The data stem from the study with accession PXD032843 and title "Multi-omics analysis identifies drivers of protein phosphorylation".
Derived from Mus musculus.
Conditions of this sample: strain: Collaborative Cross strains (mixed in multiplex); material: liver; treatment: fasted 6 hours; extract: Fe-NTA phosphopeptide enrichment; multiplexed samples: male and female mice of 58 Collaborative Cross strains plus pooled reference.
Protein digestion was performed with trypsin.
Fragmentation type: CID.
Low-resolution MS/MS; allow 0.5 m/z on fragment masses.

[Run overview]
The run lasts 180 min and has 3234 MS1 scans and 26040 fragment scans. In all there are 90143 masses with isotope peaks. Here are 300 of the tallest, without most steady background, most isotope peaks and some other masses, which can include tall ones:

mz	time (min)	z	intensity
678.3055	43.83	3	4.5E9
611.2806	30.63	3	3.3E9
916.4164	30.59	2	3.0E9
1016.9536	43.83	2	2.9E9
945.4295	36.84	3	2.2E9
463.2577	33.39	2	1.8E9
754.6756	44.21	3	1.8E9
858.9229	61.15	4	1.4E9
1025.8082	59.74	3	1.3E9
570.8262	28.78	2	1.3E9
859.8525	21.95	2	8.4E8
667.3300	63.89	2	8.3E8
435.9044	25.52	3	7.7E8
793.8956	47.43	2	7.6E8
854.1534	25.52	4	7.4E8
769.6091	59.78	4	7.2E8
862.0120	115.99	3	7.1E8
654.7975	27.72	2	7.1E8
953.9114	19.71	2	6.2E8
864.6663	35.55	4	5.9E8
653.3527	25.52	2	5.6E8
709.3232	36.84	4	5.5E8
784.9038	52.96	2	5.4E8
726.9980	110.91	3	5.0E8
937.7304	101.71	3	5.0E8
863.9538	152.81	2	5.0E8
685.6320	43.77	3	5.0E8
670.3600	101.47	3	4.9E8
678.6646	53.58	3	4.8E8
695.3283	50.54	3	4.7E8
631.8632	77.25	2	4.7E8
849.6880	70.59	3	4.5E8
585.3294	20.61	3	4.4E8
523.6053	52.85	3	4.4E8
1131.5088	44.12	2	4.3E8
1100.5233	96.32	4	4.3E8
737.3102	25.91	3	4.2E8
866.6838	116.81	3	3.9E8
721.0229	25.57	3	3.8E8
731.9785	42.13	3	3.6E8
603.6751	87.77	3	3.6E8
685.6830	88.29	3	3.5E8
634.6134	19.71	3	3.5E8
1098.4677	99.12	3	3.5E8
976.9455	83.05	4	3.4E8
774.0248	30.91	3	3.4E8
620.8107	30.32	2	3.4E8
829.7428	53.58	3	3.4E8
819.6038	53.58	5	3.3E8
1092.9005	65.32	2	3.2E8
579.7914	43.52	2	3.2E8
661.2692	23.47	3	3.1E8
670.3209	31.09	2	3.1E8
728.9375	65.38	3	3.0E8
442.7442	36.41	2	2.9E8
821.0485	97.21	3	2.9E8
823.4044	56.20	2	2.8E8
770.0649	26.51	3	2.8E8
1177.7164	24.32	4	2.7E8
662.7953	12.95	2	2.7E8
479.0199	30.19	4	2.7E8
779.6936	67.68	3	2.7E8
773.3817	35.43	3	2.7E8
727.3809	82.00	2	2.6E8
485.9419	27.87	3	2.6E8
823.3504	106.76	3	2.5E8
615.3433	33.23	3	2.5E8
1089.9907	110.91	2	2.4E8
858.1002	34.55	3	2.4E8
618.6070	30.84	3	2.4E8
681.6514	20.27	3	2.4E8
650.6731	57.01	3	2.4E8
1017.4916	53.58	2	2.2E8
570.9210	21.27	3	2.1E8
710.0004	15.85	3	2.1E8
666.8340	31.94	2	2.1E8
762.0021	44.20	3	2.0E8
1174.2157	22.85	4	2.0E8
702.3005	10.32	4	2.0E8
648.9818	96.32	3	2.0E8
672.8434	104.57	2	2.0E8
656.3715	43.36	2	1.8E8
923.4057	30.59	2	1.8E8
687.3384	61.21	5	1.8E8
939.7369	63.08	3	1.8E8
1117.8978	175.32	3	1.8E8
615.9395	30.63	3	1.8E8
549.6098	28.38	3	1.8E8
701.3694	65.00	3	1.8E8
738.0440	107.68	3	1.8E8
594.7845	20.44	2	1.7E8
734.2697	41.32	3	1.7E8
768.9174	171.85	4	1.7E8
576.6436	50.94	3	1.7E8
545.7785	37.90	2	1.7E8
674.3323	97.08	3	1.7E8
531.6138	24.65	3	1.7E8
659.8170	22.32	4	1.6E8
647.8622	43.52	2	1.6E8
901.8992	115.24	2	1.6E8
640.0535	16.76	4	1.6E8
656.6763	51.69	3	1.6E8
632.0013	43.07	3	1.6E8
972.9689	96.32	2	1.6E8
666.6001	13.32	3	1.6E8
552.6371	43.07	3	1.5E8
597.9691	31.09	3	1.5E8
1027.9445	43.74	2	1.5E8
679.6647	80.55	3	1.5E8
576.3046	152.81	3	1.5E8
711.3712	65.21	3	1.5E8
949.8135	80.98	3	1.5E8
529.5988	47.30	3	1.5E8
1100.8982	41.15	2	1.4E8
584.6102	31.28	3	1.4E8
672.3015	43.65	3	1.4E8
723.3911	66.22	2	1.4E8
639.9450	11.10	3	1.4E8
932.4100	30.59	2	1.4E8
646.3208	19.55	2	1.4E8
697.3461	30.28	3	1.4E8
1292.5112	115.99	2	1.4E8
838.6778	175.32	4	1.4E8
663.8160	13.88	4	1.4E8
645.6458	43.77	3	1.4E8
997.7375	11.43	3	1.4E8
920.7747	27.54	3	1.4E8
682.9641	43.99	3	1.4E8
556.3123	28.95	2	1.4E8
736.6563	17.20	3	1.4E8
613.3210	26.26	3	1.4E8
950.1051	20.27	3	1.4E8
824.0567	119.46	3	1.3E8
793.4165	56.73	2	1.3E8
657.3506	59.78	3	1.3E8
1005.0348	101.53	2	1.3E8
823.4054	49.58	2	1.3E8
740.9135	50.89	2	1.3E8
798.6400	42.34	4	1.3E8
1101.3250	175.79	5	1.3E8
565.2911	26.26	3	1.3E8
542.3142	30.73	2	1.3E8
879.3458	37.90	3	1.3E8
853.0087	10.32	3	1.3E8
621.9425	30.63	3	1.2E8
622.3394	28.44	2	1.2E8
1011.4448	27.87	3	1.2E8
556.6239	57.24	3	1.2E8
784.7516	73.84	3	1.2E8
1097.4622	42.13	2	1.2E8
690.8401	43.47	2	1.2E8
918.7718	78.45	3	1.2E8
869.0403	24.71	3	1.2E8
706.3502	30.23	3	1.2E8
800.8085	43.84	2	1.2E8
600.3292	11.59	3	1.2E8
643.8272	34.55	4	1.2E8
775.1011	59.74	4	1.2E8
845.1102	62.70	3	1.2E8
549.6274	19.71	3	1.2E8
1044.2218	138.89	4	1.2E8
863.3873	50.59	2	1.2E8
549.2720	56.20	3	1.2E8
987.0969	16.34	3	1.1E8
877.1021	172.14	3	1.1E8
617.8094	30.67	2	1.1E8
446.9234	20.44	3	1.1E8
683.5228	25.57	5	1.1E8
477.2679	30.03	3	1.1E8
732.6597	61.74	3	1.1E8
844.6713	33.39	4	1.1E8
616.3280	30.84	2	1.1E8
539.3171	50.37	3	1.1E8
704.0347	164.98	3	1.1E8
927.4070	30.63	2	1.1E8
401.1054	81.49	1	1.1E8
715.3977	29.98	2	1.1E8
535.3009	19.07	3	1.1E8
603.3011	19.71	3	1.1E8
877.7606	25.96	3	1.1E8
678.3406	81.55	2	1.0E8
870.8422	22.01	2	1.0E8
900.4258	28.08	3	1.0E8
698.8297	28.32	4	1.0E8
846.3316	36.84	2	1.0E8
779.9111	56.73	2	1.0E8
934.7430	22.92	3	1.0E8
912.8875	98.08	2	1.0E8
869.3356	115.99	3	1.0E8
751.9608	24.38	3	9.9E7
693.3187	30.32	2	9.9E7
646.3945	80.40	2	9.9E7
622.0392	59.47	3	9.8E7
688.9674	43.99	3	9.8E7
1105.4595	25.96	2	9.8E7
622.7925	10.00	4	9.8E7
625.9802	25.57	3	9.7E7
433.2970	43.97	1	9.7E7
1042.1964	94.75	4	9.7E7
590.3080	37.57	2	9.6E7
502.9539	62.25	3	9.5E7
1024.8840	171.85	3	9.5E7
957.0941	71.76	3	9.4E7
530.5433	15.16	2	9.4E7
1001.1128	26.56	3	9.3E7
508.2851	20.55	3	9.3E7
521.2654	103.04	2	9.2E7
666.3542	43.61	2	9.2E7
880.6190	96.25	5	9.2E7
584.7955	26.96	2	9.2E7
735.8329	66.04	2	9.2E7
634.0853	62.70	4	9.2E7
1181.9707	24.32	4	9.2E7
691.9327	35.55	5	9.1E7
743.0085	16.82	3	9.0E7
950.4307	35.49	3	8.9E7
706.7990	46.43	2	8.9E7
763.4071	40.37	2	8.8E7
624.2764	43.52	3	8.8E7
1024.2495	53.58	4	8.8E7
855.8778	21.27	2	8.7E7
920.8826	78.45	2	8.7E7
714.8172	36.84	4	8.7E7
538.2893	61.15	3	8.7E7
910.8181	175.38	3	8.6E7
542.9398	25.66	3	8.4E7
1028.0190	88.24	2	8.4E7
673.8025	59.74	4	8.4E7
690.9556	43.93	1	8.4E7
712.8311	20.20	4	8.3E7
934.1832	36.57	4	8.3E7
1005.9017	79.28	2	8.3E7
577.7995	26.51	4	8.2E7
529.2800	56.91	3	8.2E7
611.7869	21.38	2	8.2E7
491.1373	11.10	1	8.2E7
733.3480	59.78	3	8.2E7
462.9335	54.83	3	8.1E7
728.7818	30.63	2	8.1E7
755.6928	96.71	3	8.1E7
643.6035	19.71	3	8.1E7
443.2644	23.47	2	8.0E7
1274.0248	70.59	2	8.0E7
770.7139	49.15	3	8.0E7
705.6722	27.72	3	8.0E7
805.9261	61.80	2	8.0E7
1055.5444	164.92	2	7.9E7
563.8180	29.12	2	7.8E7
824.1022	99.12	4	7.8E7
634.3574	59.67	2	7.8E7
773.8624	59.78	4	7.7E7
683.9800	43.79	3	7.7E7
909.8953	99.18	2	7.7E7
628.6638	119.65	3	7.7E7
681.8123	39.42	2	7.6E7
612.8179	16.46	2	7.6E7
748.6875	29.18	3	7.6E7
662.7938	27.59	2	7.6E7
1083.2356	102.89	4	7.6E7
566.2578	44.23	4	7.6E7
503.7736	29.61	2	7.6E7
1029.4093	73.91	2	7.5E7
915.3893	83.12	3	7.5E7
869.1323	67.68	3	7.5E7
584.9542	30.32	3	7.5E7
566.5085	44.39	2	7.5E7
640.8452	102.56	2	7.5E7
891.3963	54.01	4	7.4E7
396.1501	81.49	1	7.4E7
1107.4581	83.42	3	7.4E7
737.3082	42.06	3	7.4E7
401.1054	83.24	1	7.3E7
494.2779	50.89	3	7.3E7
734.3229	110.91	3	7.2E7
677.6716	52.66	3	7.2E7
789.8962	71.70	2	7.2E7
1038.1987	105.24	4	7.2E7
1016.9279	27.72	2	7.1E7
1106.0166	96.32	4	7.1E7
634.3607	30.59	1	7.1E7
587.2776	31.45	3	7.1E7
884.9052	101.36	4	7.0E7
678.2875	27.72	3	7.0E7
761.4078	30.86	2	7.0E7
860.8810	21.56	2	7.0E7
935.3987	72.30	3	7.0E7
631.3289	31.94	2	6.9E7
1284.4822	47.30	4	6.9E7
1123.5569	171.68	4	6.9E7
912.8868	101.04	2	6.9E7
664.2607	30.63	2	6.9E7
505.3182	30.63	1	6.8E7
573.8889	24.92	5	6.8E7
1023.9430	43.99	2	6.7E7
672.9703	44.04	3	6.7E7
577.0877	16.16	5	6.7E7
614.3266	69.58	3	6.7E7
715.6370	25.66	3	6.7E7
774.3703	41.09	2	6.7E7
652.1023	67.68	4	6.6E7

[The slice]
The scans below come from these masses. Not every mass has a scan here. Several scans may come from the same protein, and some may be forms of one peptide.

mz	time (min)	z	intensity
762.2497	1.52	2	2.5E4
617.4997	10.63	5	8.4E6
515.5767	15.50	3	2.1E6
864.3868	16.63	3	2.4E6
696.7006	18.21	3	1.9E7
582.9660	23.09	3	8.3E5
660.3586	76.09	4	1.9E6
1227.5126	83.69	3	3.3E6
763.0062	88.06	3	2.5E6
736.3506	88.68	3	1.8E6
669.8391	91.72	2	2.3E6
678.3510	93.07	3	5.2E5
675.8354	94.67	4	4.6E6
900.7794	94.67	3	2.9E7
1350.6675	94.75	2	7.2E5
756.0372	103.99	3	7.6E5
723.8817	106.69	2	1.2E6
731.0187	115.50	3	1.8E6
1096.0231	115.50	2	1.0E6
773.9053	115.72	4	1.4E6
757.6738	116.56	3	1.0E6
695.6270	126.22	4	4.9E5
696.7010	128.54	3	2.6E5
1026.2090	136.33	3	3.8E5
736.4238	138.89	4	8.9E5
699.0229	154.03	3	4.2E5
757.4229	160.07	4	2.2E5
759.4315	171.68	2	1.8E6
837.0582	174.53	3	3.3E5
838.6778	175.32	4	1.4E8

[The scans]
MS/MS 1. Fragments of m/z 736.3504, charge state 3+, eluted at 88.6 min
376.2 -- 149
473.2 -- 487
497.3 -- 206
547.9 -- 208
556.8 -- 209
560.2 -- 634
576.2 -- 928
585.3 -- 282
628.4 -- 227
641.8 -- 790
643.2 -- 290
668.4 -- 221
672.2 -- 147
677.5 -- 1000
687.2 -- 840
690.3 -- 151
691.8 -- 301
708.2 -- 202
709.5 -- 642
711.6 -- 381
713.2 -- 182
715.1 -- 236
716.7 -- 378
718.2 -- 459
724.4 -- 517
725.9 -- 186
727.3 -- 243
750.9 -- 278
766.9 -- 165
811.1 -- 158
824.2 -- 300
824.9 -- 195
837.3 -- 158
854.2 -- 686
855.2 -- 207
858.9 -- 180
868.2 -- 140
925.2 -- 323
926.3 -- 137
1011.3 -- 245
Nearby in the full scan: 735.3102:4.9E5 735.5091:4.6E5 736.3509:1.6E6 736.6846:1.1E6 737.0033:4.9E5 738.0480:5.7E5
Sequences that fit:
* (tmt)-SQS(ph)QASLTGLAFM(ox)SPSNR: 65%
* (tmt)-S(ph)QSQASLTGLAFM(ox)SPSNR: 15%
* (tmt)-SQSQAS(ph)LTGLAFM(ox)SPSNR: 10%
Too few site-determining ions to place the modification firmly.
Identified fragments, assuming the first:
y_3 +SNR 376.2
y_4 +P 473.2
y_5 +S 560.2
y_7 +FM(ox) 854.2
y_8 +A 925.2
b_5 811.1
b_7 +SL 1011.3
b_9²⁺ +TG 585.3
b_10²⁺ +L 641.8
b_11²⁺ +A 677.5
b_12²⁺ +F 750.9
b_13²⁺ +M(ox) 824.2
b_14²⁺ +S 868.2
b_5-H3PO4 713.2
b_9-H2O²⁺ 576.2
b_11-H3PO4²⁺ 628.4
b_11-H2O²⁺ 668.4
b_14-H2O²⁺ 858.9
y_7 13C 855.2
y_8 13C 926.3

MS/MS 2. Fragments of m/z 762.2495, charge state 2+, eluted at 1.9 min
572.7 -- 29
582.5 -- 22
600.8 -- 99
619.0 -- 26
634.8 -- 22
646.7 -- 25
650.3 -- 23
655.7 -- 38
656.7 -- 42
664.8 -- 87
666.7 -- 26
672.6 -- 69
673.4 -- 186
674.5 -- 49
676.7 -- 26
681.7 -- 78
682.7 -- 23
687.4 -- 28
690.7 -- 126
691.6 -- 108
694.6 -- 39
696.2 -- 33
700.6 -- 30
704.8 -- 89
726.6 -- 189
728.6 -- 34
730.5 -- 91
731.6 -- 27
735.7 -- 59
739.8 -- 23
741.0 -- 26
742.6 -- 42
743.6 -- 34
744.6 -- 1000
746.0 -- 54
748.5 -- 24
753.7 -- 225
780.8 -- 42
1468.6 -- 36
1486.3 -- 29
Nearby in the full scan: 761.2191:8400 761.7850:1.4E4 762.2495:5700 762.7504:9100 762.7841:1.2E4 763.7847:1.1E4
Sequences that fit: none found

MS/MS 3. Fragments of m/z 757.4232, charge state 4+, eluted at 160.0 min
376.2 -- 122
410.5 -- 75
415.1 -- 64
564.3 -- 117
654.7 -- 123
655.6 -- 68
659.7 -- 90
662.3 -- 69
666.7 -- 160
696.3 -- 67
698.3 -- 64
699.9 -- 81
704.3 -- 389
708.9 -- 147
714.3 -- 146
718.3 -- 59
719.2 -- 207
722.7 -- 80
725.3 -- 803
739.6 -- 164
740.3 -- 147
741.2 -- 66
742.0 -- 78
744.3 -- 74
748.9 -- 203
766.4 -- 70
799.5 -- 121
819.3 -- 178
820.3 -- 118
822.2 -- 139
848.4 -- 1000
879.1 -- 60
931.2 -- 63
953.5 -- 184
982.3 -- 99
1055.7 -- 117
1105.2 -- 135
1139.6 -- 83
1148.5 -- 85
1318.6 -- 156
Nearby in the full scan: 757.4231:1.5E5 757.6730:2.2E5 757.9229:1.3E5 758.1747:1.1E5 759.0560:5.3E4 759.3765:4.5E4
Sequences that fit:
* (tmt)-K(tmt)VS(ph)LVLEQMQPLGM(ox)VSPASTK(tmt): 80%
* (tmt)-K(tmt)VS(ph)LVLEQM(ox)QPLGMVSPASTK(tmt): 5%
Too few site-determining ions to place the modification firmly.
Identified fragments, assuming the first:
y_1 +K(tmt) 376.2
y_3 +ST 564.3
y_6 +SPA 819.3
y_6²⁺ 410.5
y_11²⁺ 666.7
b_7²⁺ 654.7
b_8²⁺ +Q 718.3
b_10²⁺ +MQ 848.4
b_12²⁺ +PL 953.5
b_16²⁺ 1148.5
y_5-H2O 714.3
b_16-NH3²⁺ or b_16-H2O²⁺ 1139.6
y_6 13C 820.3

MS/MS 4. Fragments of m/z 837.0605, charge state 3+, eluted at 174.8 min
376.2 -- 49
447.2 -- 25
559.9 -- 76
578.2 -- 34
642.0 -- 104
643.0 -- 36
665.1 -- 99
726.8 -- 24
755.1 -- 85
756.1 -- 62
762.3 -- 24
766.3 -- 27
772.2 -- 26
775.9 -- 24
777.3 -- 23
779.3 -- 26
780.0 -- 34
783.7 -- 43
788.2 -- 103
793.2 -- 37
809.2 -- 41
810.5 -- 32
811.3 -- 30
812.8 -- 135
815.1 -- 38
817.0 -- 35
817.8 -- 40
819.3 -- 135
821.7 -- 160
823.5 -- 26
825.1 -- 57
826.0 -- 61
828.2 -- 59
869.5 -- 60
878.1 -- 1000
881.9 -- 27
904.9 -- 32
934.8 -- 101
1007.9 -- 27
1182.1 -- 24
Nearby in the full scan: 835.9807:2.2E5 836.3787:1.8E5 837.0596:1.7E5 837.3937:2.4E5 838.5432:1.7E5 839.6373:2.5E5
Sequences that fit: no reliable match

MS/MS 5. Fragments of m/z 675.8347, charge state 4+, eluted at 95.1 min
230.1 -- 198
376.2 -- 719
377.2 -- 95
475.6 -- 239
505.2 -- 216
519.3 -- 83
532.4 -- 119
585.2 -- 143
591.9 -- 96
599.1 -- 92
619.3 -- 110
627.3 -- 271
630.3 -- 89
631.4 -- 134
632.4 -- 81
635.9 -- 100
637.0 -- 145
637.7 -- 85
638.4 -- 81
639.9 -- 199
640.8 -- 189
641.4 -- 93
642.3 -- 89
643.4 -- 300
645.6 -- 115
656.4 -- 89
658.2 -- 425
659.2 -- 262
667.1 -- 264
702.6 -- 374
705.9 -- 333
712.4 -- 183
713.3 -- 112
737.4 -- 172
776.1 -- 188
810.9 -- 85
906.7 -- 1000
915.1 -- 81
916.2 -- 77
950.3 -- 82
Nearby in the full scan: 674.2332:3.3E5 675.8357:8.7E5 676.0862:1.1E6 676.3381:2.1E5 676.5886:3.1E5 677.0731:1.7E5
Sequences that fit:
* (tmt)-GSPGALSS(ph)DSELPENPYSQVK(tmt): 30%
* (tmt)-GSPGALS(ph)SDSELPENPYSQVK(tmt): 30%
* (tmt)-GSPGALSSDS(ph)ELPENPYSQVK(tmt): 25%
Too few site-determining ions to place the modification firmly.
Identified fragments, assuming the first:
y_1 +K(tmt) 376.2
y_10²⁺ 702.6
y_12²⁺ +SE 810.9
b_6 712.4
b_12²⁺ 705.9
y_1 13C 377.2

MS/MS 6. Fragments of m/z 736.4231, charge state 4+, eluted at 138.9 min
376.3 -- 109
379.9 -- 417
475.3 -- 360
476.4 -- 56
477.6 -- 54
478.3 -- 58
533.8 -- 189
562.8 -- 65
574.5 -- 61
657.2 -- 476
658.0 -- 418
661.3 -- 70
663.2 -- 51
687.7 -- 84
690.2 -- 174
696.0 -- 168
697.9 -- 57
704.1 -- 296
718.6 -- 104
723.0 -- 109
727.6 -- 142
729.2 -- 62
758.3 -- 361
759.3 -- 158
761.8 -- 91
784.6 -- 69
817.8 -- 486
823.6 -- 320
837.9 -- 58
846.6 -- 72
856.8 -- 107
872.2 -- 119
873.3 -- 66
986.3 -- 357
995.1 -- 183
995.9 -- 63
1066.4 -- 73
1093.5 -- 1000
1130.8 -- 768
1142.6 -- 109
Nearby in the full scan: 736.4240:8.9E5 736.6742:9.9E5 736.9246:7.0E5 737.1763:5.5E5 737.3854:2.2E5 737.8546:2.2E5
Sequences that fit:
* (tmt)-QQS(ph)FGVK(tmt)PPPSPLSPVPSVVK(tmt): 75%
* (tmt)-QQSFGVK(tmt)PPPS(ph)PLSPVPSVVK(tmt): 15%
* (tmt)-QQSFGVK(tmt)PPPSPLS(ph)PVPSVVK(tmt): 5%
Too few site-determining ions to place the modification firmly.
Identified fragments, assuming the first:
y_1 +K(tmt) 376.3
y_2 +V 475.3
y_3 +V 574.5
y_5 +PS 758.3
y_5²⁺ 379.9
y_12²⁺ 718.6
y_15³⁺ +K(tmt)PP 663.2
b_14²⁺ 995.1
b_16²⁺ +PV 1093.5
y_2 13C 476.4

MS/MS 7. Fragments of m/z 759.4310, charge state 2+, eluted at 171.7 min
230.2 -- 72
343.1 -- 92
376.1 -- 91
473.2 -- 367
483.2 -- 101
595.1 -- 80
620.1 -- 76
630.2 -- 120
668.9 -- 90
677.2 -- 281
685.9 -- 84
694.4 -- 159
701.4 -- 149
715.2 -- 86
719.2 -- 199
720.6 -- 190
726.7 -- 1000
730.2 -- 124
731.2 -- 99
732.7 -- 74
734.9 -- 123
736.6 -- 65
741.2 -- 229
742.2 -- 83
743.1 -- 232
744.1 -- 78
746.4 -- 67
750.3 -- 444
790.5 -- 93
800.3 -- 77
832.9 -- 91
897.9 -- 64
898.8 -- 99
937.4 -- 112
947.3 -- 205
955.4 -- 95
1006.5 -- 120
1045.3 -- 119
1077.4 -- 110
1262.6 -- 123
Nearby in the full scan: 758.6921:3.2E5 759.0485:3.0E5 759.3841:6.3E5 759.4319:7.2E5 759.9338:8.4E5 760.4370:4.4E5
Sequences that fit:
* (tmt)-IAS(ph)FLGFPK(tmt): 99%
Identified fragments:
y_1 +K(tmt) 376.1
y_2 +P 473.2
y_3 +F 620.1
y_4 +G 677.2
y_5 +L 790.5
y_6 +F 937.4
b_1 +(tmt)-I 343.1
b_7 1045.3
y_7-H3PO4 1006.5
y_8-H3PO4 1077.4
b_3-H3PO4 483.2
b_4-H3PO4 630.2
b_6-H3PO4 800.3
b_7-H3PO4 947.3
prec-H2O²⁺ 750.3

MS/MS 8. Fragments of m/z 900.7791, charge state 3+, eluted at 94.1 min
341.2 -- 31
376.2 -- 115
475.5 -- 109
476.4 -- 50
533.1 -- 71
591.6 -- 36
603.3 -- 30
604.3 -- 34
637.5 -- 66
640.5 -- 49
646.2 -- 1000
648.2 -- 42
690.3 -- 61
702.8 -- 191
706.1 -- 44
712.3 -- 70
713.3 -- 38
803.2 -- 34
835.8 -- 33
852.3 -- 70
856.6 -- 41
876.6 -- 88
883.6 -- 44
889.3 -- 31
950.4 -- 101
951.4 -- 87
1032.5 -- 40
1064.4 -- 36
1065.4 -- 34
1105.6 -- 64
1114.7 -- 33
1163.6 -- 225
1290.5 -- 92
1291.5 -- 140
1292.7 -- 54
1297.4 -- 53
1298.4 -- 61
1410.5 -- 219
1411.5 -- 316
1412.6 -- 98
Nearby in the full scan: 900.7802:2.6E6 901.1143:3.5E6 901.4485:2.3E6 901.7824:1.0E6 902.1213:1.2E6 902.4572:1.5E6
Sequences that fit:
* (tmt)-GSPGALSS(ph)DSELPENPYSQVK(tmt): 40%
* (tmt)-GSPGALSSDS(ph)ELPENPYSQVK(tmt): 30%
* (tmt)-GSPGALS(ph)SDSELPENPYSQVK(tmt): 20%
* (tmt)-GS(ph)PGALSSDSELPENPYSQVK(tmt): 5%
Too few site-determining ions to place the modification firmly.
Identified fragments, assuming the first:
y_1 +K(tmt) 376.2
y_3 +QV 603.3
y_4 +S 690.3
y_6 +PY 950.4
y_6²⁺ 475.5
y_9 +PEN 1290.5
y_9²⁺ 646.2
y_10²⁺ +L 702.8
b_6 712.3
b_11 1297.4
b_12 +L 1410.5
b_6 13C 713.3

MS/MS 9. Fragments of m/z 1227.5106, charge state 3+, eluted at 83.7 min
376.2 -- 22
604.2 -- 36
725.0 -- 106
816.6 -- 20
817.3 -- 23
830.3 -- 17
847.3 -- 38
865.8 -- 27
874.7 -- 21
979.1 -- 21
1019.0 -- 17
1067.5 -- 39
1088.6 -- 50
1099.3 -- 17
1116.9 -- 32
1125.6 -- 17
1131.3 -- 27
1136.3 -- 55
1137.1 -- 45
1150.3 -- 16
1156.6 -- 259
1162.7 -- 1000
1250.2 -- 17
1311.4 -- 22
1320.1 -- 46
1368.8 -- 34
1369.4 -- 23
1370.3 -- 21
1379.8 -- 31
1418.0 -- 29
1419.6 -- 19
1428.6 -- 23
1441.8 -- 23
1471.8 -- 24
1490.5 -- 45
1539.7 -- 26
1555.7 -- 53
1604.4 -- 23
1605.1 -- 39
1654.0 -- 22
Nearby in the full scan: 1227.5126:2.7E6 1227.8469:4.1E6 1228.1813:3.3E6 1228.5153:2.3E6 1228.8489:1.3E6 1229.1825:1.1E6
Sequences that fit:
* (ac)-MEQLS(ph)DEEIDHGAEEDS(ph)DK(tmt)EDQDLDK(tmt): 90%
Identified fragments:
y_1 +K(tmt) 376.2
y_3 +LD 604.2
y_8²⁺ 725.0
y_16-H3PO4²⁺ 1136.3
b_20-H3PO4²⁺ 1311.4
b_21-H3PO4²⁺ 1368.8
b_23-H3PO4²⁺ 1490.5
b_25-H3PO4²⁺ 1604.4

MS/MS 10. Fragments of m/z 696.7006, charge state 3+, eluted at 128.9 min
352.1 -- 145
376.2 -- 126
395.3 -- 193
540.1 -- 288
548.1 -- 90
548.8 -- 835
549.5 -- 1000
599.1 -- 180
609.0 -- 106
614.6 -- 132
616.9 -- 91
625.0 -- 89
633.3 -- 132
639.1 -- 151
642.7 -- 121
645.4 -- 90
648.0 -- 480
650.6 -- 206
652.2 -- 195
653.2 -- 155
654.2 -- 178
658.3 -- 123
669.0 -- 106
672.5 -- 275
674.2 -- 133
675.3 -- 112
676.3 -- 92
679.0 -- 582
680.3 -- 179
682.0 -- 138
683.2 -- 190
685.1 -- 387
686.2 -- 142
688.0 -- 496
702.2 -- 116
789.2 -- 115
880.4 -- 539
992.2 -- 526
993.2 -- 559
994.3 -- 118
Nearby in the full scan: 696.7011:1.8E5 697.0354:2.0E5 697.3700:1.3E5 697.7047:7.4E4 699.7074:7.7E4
Sequences that fit:
* (tmt)-SY(ph)TSLMPPLSPQTK(tmt): 35%
* (tmt)-SYTS(ph)LMPPLSPQTK(tmt): 30%
* (tmt)-SYT(ph)SLMPPLSPQTK(tmt): 15%
* (tmt)-S(ph)YTSLMPPLSPQTK(tmt): 10%
Too few site-determining ions to place the modification firmly.
Identified fragments, assuming the first:
y_1 +K(tmt) 376.2
y_5²⁺ 395.3
y_8²⁺ +PPL 548.8
y_9²⁺ +M 614.6
b_9²⁺ 650.6
b_10-H2O²⁺ 685.1
a_3 633.3

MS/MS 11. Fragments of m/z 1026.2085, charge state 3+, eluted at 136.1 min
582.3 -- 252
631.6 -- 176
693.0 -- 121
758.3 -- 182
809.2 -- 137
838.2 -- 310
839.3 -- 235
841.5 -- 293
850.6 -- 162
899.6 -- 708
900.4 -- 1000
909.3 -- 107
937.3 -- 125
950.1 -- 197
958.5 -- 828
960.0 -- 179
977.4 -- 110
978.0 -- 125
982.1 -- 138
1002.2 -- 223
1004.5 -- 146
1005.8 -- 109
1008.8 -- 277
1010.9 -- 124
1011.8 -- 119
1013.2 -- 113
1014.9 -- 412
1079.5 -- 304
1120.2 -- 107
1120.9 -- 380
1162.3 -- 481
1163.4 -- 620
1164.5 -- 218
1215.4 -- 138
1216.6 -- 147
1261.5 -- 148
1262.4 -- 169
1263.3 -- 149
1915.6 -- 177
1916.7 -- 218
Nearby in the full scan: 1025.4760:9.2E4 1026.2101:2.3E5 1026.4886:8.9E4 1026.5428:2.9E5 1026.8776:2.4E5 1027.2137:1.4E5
Sequences that fit:
* (tmt)-LTQADISEQPAMTTVVPQVPTS(ph)PK(tmt): 75%
* (tmt)-LTQADISEQPAMTTVVPQVPT(ph)SPK(tmt): 10%
Too few site-determining ions to place the modification firmly.
Identified fragments, assuming the first:
y_5 838.2
y_6 +V 937.3
y_8 +PQ 1162.3
y_9 +V 1261.5
b_5 758.3
b_9 1215.4
b_19²⁺ 1120.2
y_17-H3PO4²⁺ 1010.9
b_15-H2O²⁺ 899.6
y_9-H3PO4²⁺ or y_8²⁺ 582.3
y_9²⁺ or y_10-H3PO4²⁺ 631.6

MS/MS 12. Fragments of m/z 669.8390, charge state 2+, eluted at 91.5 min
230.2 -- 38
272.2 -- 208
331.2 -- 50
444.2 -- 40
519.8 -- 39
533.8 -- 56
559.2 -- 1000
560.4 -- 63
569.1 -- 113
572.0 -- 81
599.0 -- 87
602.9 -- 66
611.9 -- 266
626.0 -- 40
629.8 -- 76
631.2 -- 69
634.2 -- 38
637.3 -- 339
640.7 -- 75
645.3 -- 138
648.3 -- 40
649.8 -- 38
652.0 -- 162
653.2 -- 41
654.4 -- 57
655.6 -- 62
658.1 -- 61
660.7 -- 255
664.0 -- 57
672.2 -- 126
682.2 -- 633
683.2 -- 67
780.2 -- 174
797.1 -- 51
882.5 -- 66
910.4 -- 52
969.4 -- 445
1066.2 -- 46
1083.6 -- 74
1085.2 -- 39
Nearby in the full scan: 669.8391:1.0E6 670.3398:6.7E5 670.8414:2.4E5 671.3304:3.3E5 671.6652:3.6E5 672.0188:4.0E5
Sequences that fit: no reliable match

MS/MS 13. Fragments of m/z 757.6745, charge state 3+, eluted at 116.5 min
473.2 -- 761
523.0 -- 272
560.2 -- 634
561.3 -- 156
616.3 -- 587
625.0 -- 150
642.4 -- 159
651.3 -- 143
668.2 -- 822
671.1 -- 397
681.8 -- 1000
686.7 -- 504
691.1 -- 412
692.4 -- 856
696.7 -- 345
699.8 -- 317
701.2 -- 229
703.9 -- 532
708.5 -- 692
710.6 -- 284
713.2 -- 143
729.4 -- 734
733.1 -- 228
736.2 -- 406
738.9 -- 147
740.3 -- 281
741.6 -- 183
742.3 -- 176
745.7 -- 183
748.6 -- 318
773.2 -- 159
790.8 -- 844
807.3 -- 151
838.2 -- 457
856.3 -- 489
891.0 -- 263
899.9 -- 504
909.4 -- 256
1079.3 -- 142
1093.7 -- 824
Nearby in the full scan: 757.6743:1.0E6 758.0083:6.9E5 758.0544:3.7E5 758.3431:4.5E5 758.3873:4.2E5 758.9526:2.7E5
Sequences that fit:
* (tmt)-SQS(ph)QAS(ph)LTGLAFMSPSNR: 35%
* (tmt)-S(ph)QSQAS(ph)LTGLAFMSPSNR: 30%
* (tmt)-SQS(ph)QASLT(ph)GLAFMSPSNR: 10%
* (tmt)-S(ph)QSQASLT(ph)GLAFMSPSNR: 10%
Too few site-determining ions to place the modification firmly.
Identified fragments, assuming the first:
y_4 473.2
y_5 +S 560.2
y_6 +M 691.1
y_7 +F 838.2
y_8 +A 909.4
y_10 +GL 1079.3
b_4 740.3
b_9²⁺ 625.0
b_10²⁺ +L 681.8
b_12²⁺ +AF 790.8
b_13²⁺ +M 856.3
b_14²⁺ +S 899.9
b_5-H3PO4 713.2
b_9-H2O²⁺ 616.3
b_12-H3PO4²⁺ 742.3
b_13-H3PO4²⁺ 807.3
b_14-H2O²⁺ 891.0
y_5 13C 561.3

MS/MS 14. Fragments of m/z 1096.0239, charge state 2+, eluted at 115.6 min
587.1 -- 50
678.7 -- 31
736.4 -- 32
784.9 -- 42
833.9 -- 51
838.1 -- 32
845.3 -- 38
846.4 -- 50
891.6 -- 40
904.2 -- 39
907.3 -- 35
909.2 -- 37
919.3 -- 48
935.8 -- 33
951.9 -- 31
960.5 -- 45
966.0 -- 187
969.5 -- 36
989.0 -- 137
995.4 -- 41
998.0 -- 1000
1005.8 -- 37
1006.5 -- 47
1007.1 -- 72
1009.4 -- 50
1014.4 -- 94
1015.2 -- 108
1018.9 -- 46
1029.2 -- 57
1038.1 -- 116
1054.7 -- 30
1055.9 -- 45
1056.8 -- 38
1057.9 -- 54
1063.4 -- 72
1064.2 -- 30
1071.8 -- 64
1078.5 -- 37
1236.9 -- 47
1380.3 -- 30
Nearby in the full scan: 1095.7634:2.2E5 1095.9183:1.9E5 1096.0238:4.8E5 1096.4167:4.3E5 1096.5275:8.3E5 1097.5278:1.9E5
Sequences that fit:
* (tmt)-S(ph)QSQASLTGLAFMSPSNR: 30%
* (tmt)-SQS(ph)QASLTGLAFMSPSNR: 15%
* (tmt)-SQSQASLTGLAFMS(ph)PSNR: 15%
* (tmt)-SQSQAS(ph)LTGLAFMSPSNR: 15%
Too few site-determining ions to place the modification firmly.
Identified fragments, assuming the first:
y_8 909.2
y_16²⁺ 833.9
b_8-H3PO4 1014.4

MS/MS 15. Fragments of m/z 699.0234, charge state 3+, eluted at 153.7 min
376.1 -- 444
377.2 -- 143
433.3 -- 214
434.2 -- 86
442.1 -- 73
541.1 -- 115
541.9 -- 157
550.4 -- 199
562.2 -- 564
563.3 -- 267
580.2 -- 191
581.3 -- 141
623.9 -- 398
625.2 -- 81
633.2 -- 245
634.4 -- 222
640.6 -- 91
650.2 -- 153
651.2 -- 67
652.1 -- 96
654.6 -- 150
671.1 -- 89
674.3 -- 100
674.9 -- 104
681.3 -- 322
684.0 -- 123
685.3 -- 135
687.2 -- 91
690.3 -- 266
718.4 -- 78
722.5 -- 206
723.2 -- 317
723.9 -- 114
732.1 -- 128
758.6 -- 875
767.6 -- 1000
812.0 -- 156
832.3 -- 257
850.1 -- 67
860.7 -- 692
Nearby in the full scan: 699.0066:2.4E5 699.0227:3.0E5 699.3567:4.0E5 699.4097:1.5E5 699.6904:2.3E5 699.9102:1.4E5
Sequences that fit:
* (tmt)-SQS(ph)TVSSIFSEAWK(tmt): 25%
* (tmt)-SQSTVSS(ph)IFSEAWK(tmt): 15%
* (tmt)-SQSTVS(ph)SIFSEAWK(tmt): 15%
* (tmt)-S(ph)QSTVSSIFSEAWK(tmt): 15%
Too few site-determining ions to place the modification firmly.
Identified fragments, assuming the first:
y_1 +K(tmt) 376.1
y_2 +W 562.2
y_3 +A 633.2
b_8²⁺ 550.4
b_9²⁺ +F 623.9
b_12²⁺ +SEA 767.6
b_13²⁺ +W 860.7
y_5-NH3 832.3
b_12-H3PO4²⁺ 718.4
y_1 13C 377.2
y_2 13C 563.3

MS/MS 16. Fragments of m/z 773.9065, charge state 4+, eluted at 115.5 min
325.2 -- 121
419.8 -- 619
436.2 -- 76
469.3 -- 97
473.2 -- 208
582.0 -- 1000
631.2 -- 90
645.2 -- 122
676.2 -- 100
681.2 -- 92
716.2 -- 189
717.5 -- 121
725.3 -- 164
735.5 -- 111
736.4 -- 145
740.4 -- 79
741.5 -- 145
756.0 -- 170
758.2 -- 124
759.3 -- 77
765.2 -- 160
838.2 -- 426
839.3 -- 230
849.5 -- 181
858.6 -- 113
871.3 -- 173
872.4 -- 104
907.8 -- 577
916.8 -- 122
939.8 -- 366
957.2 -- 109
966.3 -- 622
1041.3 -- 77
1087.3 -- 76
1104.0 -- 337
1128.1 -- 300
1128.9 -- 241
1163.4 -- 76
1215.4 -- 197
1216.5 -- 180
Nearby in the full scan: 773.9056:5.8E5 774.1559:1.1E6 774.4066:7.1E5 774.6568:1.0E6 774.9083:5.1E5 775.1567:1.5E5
Sequences that fit:
* (tmt)-LTQADISEQPAM(ox)TTVVPQVPTS(ph)PK(tmt): 80%
* (tmt)-LTQADISEQPAM(ox)TTVVPQVPT(ph)SPK(tmt): 5%
Too few site-determining ions to place the modification firmly.
Identified fragments, assuming the first:
y_2 +PK(tmt) 473.2
y_5 +PTS(ph) 838.2
y_5²⁺ 419.8
y_6²⁺ +V 469.3
y_9²⁺ +VPQ 631.2
y_15²⁺ 939.8
b_5 758.2
b_6 +I 871.3
b_6²⁺ 436.2
b_8 +SE 1087.3
b_9 +Q 1215.4
b_15²⁺ 916.8
b_16²⁺ +V 966.3
b_19²⁺ +PQV 1128.1
y_9-H3PO4 1163.4
y_8²⁺ or y_9-H3PO4²⁺ 582.0
b_5 13C 759.3
b_6 13C 872.4
b_9 13C 1216.5

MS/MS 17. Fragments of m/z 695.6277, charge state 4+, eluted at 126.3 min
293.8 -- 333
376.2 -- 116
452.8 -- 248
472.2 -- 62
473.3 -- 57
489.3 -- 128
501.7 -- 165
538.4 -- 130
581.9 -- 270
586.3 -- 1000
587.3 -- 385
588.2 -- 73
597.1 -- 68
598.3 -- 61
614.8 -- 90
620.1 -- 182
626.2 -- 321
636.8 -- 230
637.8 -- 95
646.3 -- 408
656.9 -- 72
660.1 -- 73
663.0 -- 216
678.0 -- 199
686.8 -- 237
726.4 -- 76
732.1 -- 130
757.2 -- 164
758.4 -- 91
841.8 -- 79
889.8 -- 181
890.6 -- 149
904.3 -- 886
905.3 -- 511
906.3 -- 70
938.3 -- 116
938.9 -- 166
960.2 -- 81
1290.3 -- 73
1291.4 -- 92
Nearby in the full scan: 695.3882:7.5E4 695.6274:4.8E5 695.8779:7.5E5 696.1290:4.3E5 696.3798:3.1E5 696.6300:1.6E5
Sequences that fit:
* (tmt)-QIASQFPPPPT(ph)PPPVDSQPLK(tmt): 45%
* (tmt)-QIASQFPPPPTPPPVDS(ph)QPLK(tmt): 45%
Too few site-determining ions to place the modification firmly.
Identified fragments, assuming the first:
y_1 +K(tmt) 376.2
y_2 +L 489.3
y_3 +P 586.3
y_3²⁺ 293.8
y_13²⁺ 841.8
y_15²⁺ +PP 938.9
b_5 757.2
b_6 +F 904.3
b_6²⁺ 452.8
b_9²⁺ +PPP 598.3
y_2-NH3 472.2
y_14²⁺ or y_15-H3PO4²⁺ 889.8
y_3 13C 587.3
b_5 13C 758.4
b_6 13C 905.3

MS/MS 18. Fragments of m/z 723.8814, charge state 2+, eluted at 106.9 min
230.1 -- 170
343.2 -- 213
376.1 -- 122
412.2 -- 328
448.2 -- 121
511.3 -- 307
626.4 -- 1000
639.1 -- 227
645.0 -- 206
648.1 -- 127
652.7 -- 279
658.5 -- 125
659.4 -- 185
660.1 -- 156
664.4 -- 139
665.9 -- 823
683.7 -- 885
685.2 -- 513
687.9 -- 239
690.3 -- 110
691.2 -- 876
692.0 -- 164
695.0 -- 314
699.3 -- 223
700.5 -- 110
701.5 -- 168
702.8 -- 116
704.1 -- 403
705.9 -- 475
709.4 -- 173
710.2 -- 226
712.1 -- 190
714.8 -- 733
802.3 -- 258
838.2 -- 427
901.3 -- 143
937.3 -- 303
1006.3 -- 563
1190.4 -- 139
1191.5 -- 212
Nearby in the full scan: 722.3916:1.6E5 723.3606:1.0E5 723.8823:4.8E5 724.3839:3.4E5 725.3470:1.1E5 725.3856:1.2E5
Sequences that fit:
* (tmt)-LS(ph)VGAYVSSVR: 99%
Identified fragments:
y_4 448.2
y_6 +YV 710.2
y_8 +GA 838.2
y_9 +V 937.3
b_1 +(tmt)-L 343.2
y_10-H3PO4 1006.3
b_2-H3PO4 412.2
b_3-H3PO4 511.3
b_4-H2O 648.1
b_5-H3PO4 639.1
b_6-H3PO4 802.3
b_7-H3PO4 901.3
prec-H2O²⁺ 714.8

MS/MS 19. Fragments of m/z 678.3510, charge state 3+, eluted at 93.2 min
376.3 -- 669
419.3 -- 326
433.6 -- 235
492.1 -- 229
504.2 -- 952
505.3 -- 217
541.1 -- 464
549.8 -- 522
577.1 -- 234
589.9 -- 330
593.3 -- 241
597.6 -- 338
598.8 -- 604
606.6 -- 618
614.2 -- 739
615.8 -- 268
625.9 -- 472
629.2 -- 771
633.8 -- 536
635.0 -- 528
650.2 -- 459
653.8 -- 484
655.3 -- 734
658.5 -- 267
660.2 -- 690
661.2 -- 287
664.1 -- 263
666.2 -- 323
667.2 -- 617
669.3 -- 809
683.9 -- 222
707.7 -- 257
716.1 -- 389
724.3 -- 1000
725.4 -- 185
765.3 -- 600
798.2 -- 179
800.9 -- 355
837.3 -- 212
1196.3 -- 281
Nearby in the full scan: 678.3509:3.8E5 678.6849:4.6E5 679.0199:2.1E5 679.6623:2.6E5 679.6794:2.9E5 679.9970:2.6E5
Sequences that fit:
* (tmt)-IDS(ph)ASLNGELGYQK(tmt): 55%
* (tmt)-IDSAS(ph)LNGELGYQK(tmt): 45%
Too few site-determining ions to place the modification firmly.
Identified fragments, assuming the first:
y_1 +K(tmt) 376.3
y_2 +Q 504.2
y_3 +Y 667.2
y_4 +G 724.3
y_5 +L 837.3
y_5²⁺ 419.3
y_9²⁺ 625.9
y_10²⁺ +S 669.3
b_9 1196.3
b_9²⁺ 598.8
b_10²⁺ +L 655.3
b_11²⁺ +G 683.9
b_12²⁺ +Y 765.3
b_6-H3PO4 798.2
b_9-H3PO4²⁺ 549.8
b_9-H2O²⁺ 589.9
b_10-H3PO4²⁺ 606.6
y_2 13C 505.3
y_4 13C 725.4

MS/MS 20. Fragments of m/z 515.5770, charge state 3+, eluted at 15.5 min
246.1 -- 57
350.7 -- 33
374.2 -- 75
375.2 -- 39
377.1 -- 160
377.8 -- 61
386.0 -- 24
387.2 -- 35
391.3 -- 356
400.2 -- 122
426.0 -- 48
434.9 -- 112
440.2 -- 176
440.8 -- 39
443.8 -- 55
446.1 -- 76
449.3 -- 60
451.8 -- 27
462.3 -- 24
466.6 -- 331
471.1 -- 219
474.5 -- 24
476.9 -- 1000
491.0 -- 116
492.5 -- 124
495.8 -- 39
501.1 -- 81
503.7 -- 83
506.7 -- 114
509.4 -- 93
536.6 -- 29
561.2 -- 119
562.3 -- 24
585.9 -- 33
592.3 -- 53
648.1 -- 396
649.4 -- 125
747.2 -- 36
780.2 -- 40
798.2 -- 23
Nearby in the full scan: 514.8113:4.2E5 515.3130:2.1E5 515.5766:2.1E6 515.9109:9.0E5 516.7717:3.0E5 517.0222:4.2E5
Sequences that fit:
* (tmt)-TAS(ph)AGTVSDAEAR: 75%
* (tmt)-T(ph)ASAGTVSDAEAR: 20%
Too few site-determining ions to place the modification firmly.
Identified fragments, assuming the first:
y_2 +AR 246.1
y_4 +AE 446.1
y_5 +D 561.2
y_6 +S 648.1
y_7 +V 747.2
b_6 798.2
b_7²⁺ +V 449.3
b_8²⁺ +S 492.5
b_10²⁺ +DA 585.9
b_3-H3PO4 471.1
b_6-H3PO4²⁺ 350.7
b_7-H2O²⁺ 440.2
b_8-H3PO4²⁺ 443.8
b_9-H3PO4²⁺ 501.1
b_10-H3PO4²⁺ 536.6
y_5 13C 562.3

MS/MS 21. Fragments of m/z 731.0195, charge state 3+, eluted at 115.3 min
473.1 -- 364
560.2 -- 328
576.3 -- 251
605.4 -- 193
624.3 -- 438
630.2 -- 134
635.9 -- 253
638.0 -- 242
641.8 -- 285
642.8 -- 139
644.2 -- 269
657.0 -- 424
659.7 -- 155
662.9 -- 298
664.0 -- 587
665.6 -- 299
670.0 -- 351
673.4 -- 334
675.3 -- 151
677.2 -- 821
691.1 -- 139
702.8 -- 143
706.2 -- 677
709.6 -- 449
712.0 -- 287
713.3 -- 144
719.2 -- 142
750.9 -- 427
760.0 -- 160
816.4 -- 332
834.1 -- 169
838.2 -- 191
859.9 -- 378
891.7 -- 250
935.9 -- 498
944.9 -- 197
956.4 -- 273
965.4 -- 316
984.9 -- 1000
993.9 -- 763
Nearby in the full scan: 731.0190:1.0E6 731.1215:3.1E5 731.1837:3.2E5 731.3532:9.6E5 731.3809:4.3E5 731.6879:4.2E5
Sequences that fit:
* (tmt)-SQS(ph)QASLTGLAFMSPSNR: 45%
* (tmt)-SQSQAS(ph)LTGLAFMSPSNR: 25%
* (tmt)-S(ph)QSQASLTGLAFMSPSNR: 10%
* (tmt)-SQSQASLT(ph)GLAFMSPSNR: 5%
Too few site-determining ions to place the modification firmly.
Identified fragments, assuming the first:
y_4 473.1
y_5 +S 560.2
y_7 +FM 838.2
b_10²⁺ 641.8
b_11²⁺ +A 677.2
b_12²⁺ +F 750.9
b_13²⁺ +M 816.4
b_14²⁺ +S 859.9
b_5-H3PO4 713.3
b_9-H2O²⁺ 576.3
y_13²⁺ or y_6 691.1

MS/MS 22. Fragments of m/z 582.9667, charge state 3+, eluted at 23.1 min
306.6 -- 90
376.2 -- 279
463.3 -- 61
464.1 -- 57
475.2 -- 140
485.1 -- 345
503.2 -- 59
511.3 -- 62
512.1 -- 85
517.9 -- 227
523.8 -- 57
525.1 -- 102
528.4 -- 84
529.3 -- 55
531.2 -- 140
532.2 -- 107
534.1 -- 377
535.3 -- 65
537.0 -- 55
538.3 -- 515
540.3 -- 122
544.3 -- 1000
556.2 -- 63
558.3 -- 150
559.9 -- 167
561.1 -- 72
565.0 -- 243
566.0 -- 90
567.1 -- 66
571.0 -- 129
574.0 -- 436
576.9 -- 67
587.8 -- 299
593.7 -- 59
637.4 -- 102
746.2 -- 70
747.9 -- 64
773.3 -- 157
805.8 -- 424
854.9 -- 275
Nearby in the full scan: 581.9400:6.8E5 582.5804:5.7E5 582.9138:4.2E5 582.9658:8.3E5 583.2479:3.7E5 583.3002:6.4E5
Sequences that fit:
* (tmt)-ETAPPGS(ph)ADHVK(tmt): 98%
Identified fragments:
y_1 +K(tmt) 376.2
y_3²⁺ +HV 306.6
y_7²⁺ 512.1
b_3 +(tmt)-ETA 531.2
b_10-H3PO4²⁺ 587.8
b_11-H3PO4²⁺ 637.4
y_2 or b_7²⁺ 475.2

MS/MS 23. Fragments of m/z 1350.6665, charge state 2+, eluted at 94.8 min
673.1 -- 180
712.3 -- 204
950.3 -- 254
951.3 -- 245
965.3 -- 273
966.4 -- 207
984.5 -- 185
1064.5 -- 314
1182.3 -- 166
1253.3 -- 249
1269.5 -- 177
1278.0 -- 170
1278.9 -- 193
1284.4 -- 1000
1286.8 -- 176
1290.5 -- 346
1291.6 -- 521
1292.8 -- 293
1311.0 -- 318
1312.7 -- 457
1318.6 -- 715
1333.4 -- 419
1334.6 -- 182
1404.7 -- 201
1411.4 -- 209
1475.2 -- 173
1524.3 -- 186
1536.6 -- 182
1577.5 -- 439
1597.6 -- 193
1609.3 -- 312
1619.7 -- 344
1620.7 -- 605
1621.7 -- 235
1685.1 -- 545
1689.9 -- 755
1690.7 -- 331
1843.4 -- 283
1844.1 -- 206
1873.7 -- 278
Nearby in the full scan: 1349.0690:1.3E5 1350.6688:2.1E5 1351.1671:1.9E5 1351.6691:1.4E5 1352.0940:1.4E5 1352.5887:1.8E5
Sequences that fit:
* (tmt)-GS(ph)PGALSSDSELPENPYSQVK(tmt): 30%
* (tmt)-GSPGALS(ph)SDSELPENPYSQVK(tmt): 30%
* (tmt)-GSPGALSS(ph)DSELPENPYSQVK(tmt): 25%
* (tmt)-GSPGALSSDS(ph)ELPENPYSQVK(tmt): 5%
Too few site-determining ions to place the modification firmly.
Identified fragments, assuming the first:
y_6 950.3
y_7 +N 1064.5
y_9 +PE 1290.5
y_12 +SEL 1619.7
b_12-H3PO4 1312.7
a_11 1269.5

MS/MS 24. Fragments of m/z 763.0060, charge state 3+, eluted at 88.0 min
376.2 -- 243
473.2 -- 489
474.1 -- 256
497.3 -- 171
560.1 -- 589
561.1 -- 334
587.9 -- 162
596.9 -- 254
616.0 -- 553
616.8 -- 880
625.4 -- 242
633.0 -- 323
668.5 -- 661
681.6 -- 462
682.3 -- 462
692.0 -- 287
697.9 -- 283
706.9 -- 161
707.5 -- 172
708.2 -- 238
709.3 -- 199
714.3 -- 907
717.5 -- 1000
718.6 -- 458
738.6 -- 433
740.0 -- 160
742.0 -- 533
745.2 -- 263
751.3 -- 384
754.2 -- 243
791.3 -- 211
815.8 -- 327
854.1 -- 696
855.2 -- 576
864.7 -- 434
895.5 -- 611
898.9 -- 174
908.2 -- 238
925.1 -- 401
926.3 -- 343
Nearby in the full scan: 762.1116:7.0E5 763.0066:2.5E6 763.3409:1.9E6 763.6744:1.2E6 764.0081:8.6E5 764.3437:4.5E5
Sequences that fit:
* (tmt)-SQS(ph)QAS(ph)LTGLAFM(ox)SPSNR: 35%
* (tmt)-S(ph)QSQAS(ph)LTGLAFM(ox)SPSNR: 25%
* (tmt)-SQSQAS(ph)LT(ph)GLAFM(ox)SPSNR: 5%
* (tmt)-S(ph)QS(ph)QASLTGLAFM(ox)SPSNR: 5%
Too few site-determining ions to place the modification firmly.
Identified fragments, assuming the first:
y_3 +SNR 376.2
y_4 +P 473.2
y_5 +S 560.1
y_7 +FM(ox) 854.1
y_8 +A 925.1
y_13²⁺ 738.6
b_4 740.0
b_9²⁺ 625.4
b_10²⁺ +L 682.3
b_11²⁺ +A 717.5
b_12²⁺ +F 791.3
b_13²⁺ +M(ox) 864.7
b_11-H2O²⁺ 708.2
b_12-H3PO4²⁺ 742.0
b_14-H2O²⁺ 898.9
y_8-NH3 or b_14²⁺ 908.2

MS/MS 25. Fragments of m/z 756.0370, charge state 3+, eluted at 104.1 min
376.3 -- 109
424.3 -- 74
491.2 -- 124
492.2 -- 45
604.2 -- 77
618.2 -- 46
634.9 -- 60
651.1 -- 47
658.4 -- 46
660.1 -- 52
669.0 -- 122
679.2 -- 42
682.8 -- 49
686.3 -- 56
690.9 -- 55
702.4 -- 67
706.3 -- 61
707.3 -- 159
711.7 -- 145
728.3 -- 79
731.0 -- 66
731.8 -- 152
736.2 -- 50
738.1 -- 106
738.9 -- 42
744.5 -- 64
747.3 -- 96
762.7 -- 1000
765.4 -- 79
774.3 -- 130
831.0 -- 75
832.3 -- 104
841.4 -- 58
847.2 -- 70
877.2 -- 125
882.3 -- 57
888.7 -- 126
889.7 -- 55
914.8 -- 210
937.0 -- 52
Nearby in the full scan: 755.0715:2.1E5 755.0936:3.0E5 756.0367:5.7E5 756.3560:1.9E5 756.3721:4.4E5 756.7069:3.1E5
Sequences that fit:
* (tmt)-SSITSAASSMDS(ph)LDIDK(tmt): 30%
* (tmt)-SSITSAASS(ph)MDSLDIDK(tmt): 30%
* (tmt)-SSITSAAS(ph)SMDSLDIDK(tmt): 20%
Too few site-determining ions to place the modification firmly.
Identified fragments, assuming the first:
y_2 +DK(tmt) 491.2
y_3 +I 604.2
y_5 +LD 832.3
b_4 618.2
b_13²⁺ 774.3
b_15²⁺ +DI 888.7
b_12-H3PO4²⁺ 669.0
y_2 13C 492.2

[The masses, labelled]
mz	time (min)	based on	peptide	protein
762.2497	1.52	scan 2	unassigned	-
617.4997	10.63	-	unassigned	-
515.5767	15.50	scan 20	(tmt)-TAS(ph)AGTVSDAEAR (site uncertain)	Raph1
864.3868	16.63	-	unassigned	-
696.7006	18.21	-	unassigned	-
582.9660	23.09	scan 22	(tmt)-ETAPPGS(ph)ADHVK(tmt)	Cgn
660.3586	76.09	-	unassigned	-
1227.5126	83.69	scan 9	(ac)-MEQLS(ph)DEEIDHGAEEDS(ph)DK(tmt)EDQDLDK(tmt)	Raph1
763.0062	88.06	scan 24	(tmt)-SQS(ph)QAS(ph)LTGLAFM(ox)SPSNR (only a guess)	Cgn, if the peptide is right
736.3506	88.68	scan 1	(tmt)-SQS(ph)QASLTGLAFM(ox)SPSNR (site uncertain)	Cgn
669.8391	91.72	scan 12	unassigned	-
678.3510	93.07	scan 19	(tmt)-IDS(ph)ASLNGELGYQK(tmt) (site uncertain)	Snx29
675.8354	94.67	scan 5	(tmt)-GSPGALSS(ph)DSELPENPYSQVK(tmt) (site uncertain)	Cgn
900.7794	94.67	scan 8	(tmt)-GSPGALSS(ph)DSELPENPYSQVK(tmt) (site uncertain)	Cgn
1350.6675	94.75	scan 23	(tmt)-GS(ph)PGALSSDSELPENPYSQVK(tmt) (site uncertain)	Cgn
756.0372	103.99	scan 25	(tmt)-SSITSAASSMDS(ph)LDIDK(tmt) (only a guess)	Raph1, if the peptide is right
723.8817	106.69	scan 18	(tmt)-LS(ph)VGAYVSSVR	Sec23ip
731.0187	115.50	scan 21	(tmt)-SQS(ph)QASLTGLAFMSPSNR (site uncertain)	Cgn
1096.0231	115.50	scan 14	(tmt)-S(ph)QSQASLTGLAFMSPSNR (only a guess)	Cgn, if the peptide is right
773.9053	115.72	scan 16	(tmt)-LTQADISEQPAM(ox)TTVVPQVPTS(ph)PK(tmt) (site uncertain)	Raph1
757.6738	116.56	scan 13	(tmt)-SQS(ph)QAS(ph)LTGLAFMSPSNR (site uncertain)	Cgn
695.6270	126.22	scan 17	(tmt)-QIASQFPPPPT(ph)PPPVDSQPLK(tmt) (site uncertain)	Raph1
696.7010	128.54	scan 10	(tmt)-SY(ph)TSLMPPLSPQTK(tmt) (site uncertain)	Raph1
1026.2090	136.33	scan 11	(tmt)-LTQADISEQPAMTTVVPQVPTS(ph)PK(tmt) (site uncertain)	Raph1
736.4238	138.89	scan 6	(tmt)-QQS(ph)FGVK(tmt)PPPSPLSPVPSVVK(tmt) (site uncertain)	Raph1
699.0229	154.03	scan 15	(tmt)-SQS(ph)TVSSIFSEAWK(tmt) (only a guess)	Raph1, if the peptide is right
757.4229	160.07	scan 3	(tmt)-K(tmt)VS(ph)LVLEQMQPLGM(ox)VSPASTK(tmt) (site uncertain)	Cgn
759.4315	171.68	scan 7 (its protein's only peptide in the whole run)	(tmt)-IAS(ph)FLGFPK(tmt)	Parp14 (rests on one peptide)
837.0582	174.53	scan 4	unassigned	-
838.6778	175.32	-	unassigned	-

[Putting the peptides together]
- Scans 1, 3, 5, 8, 13, 21, 22 and 23: 4 peptides of Cingulin (Cgn, P59242). These scans cover residues 83-103, 129-146, 292-303 and 324-344 of its 1191 residues. Scans 14 and 24 may belong here too.
- Scans 6, 9, 10, 11, 16, 17 and 20: 6 peptides of Ras association (RalGDS/AF-6) and pleckstrin homology domains 1 (Raph1, F2Z3U3). These scans cover residues 1-26, 190-202, 602-615, 848-889 and 1148-1171 of its 1266 residues. Scans 15 and 25 may belong here too.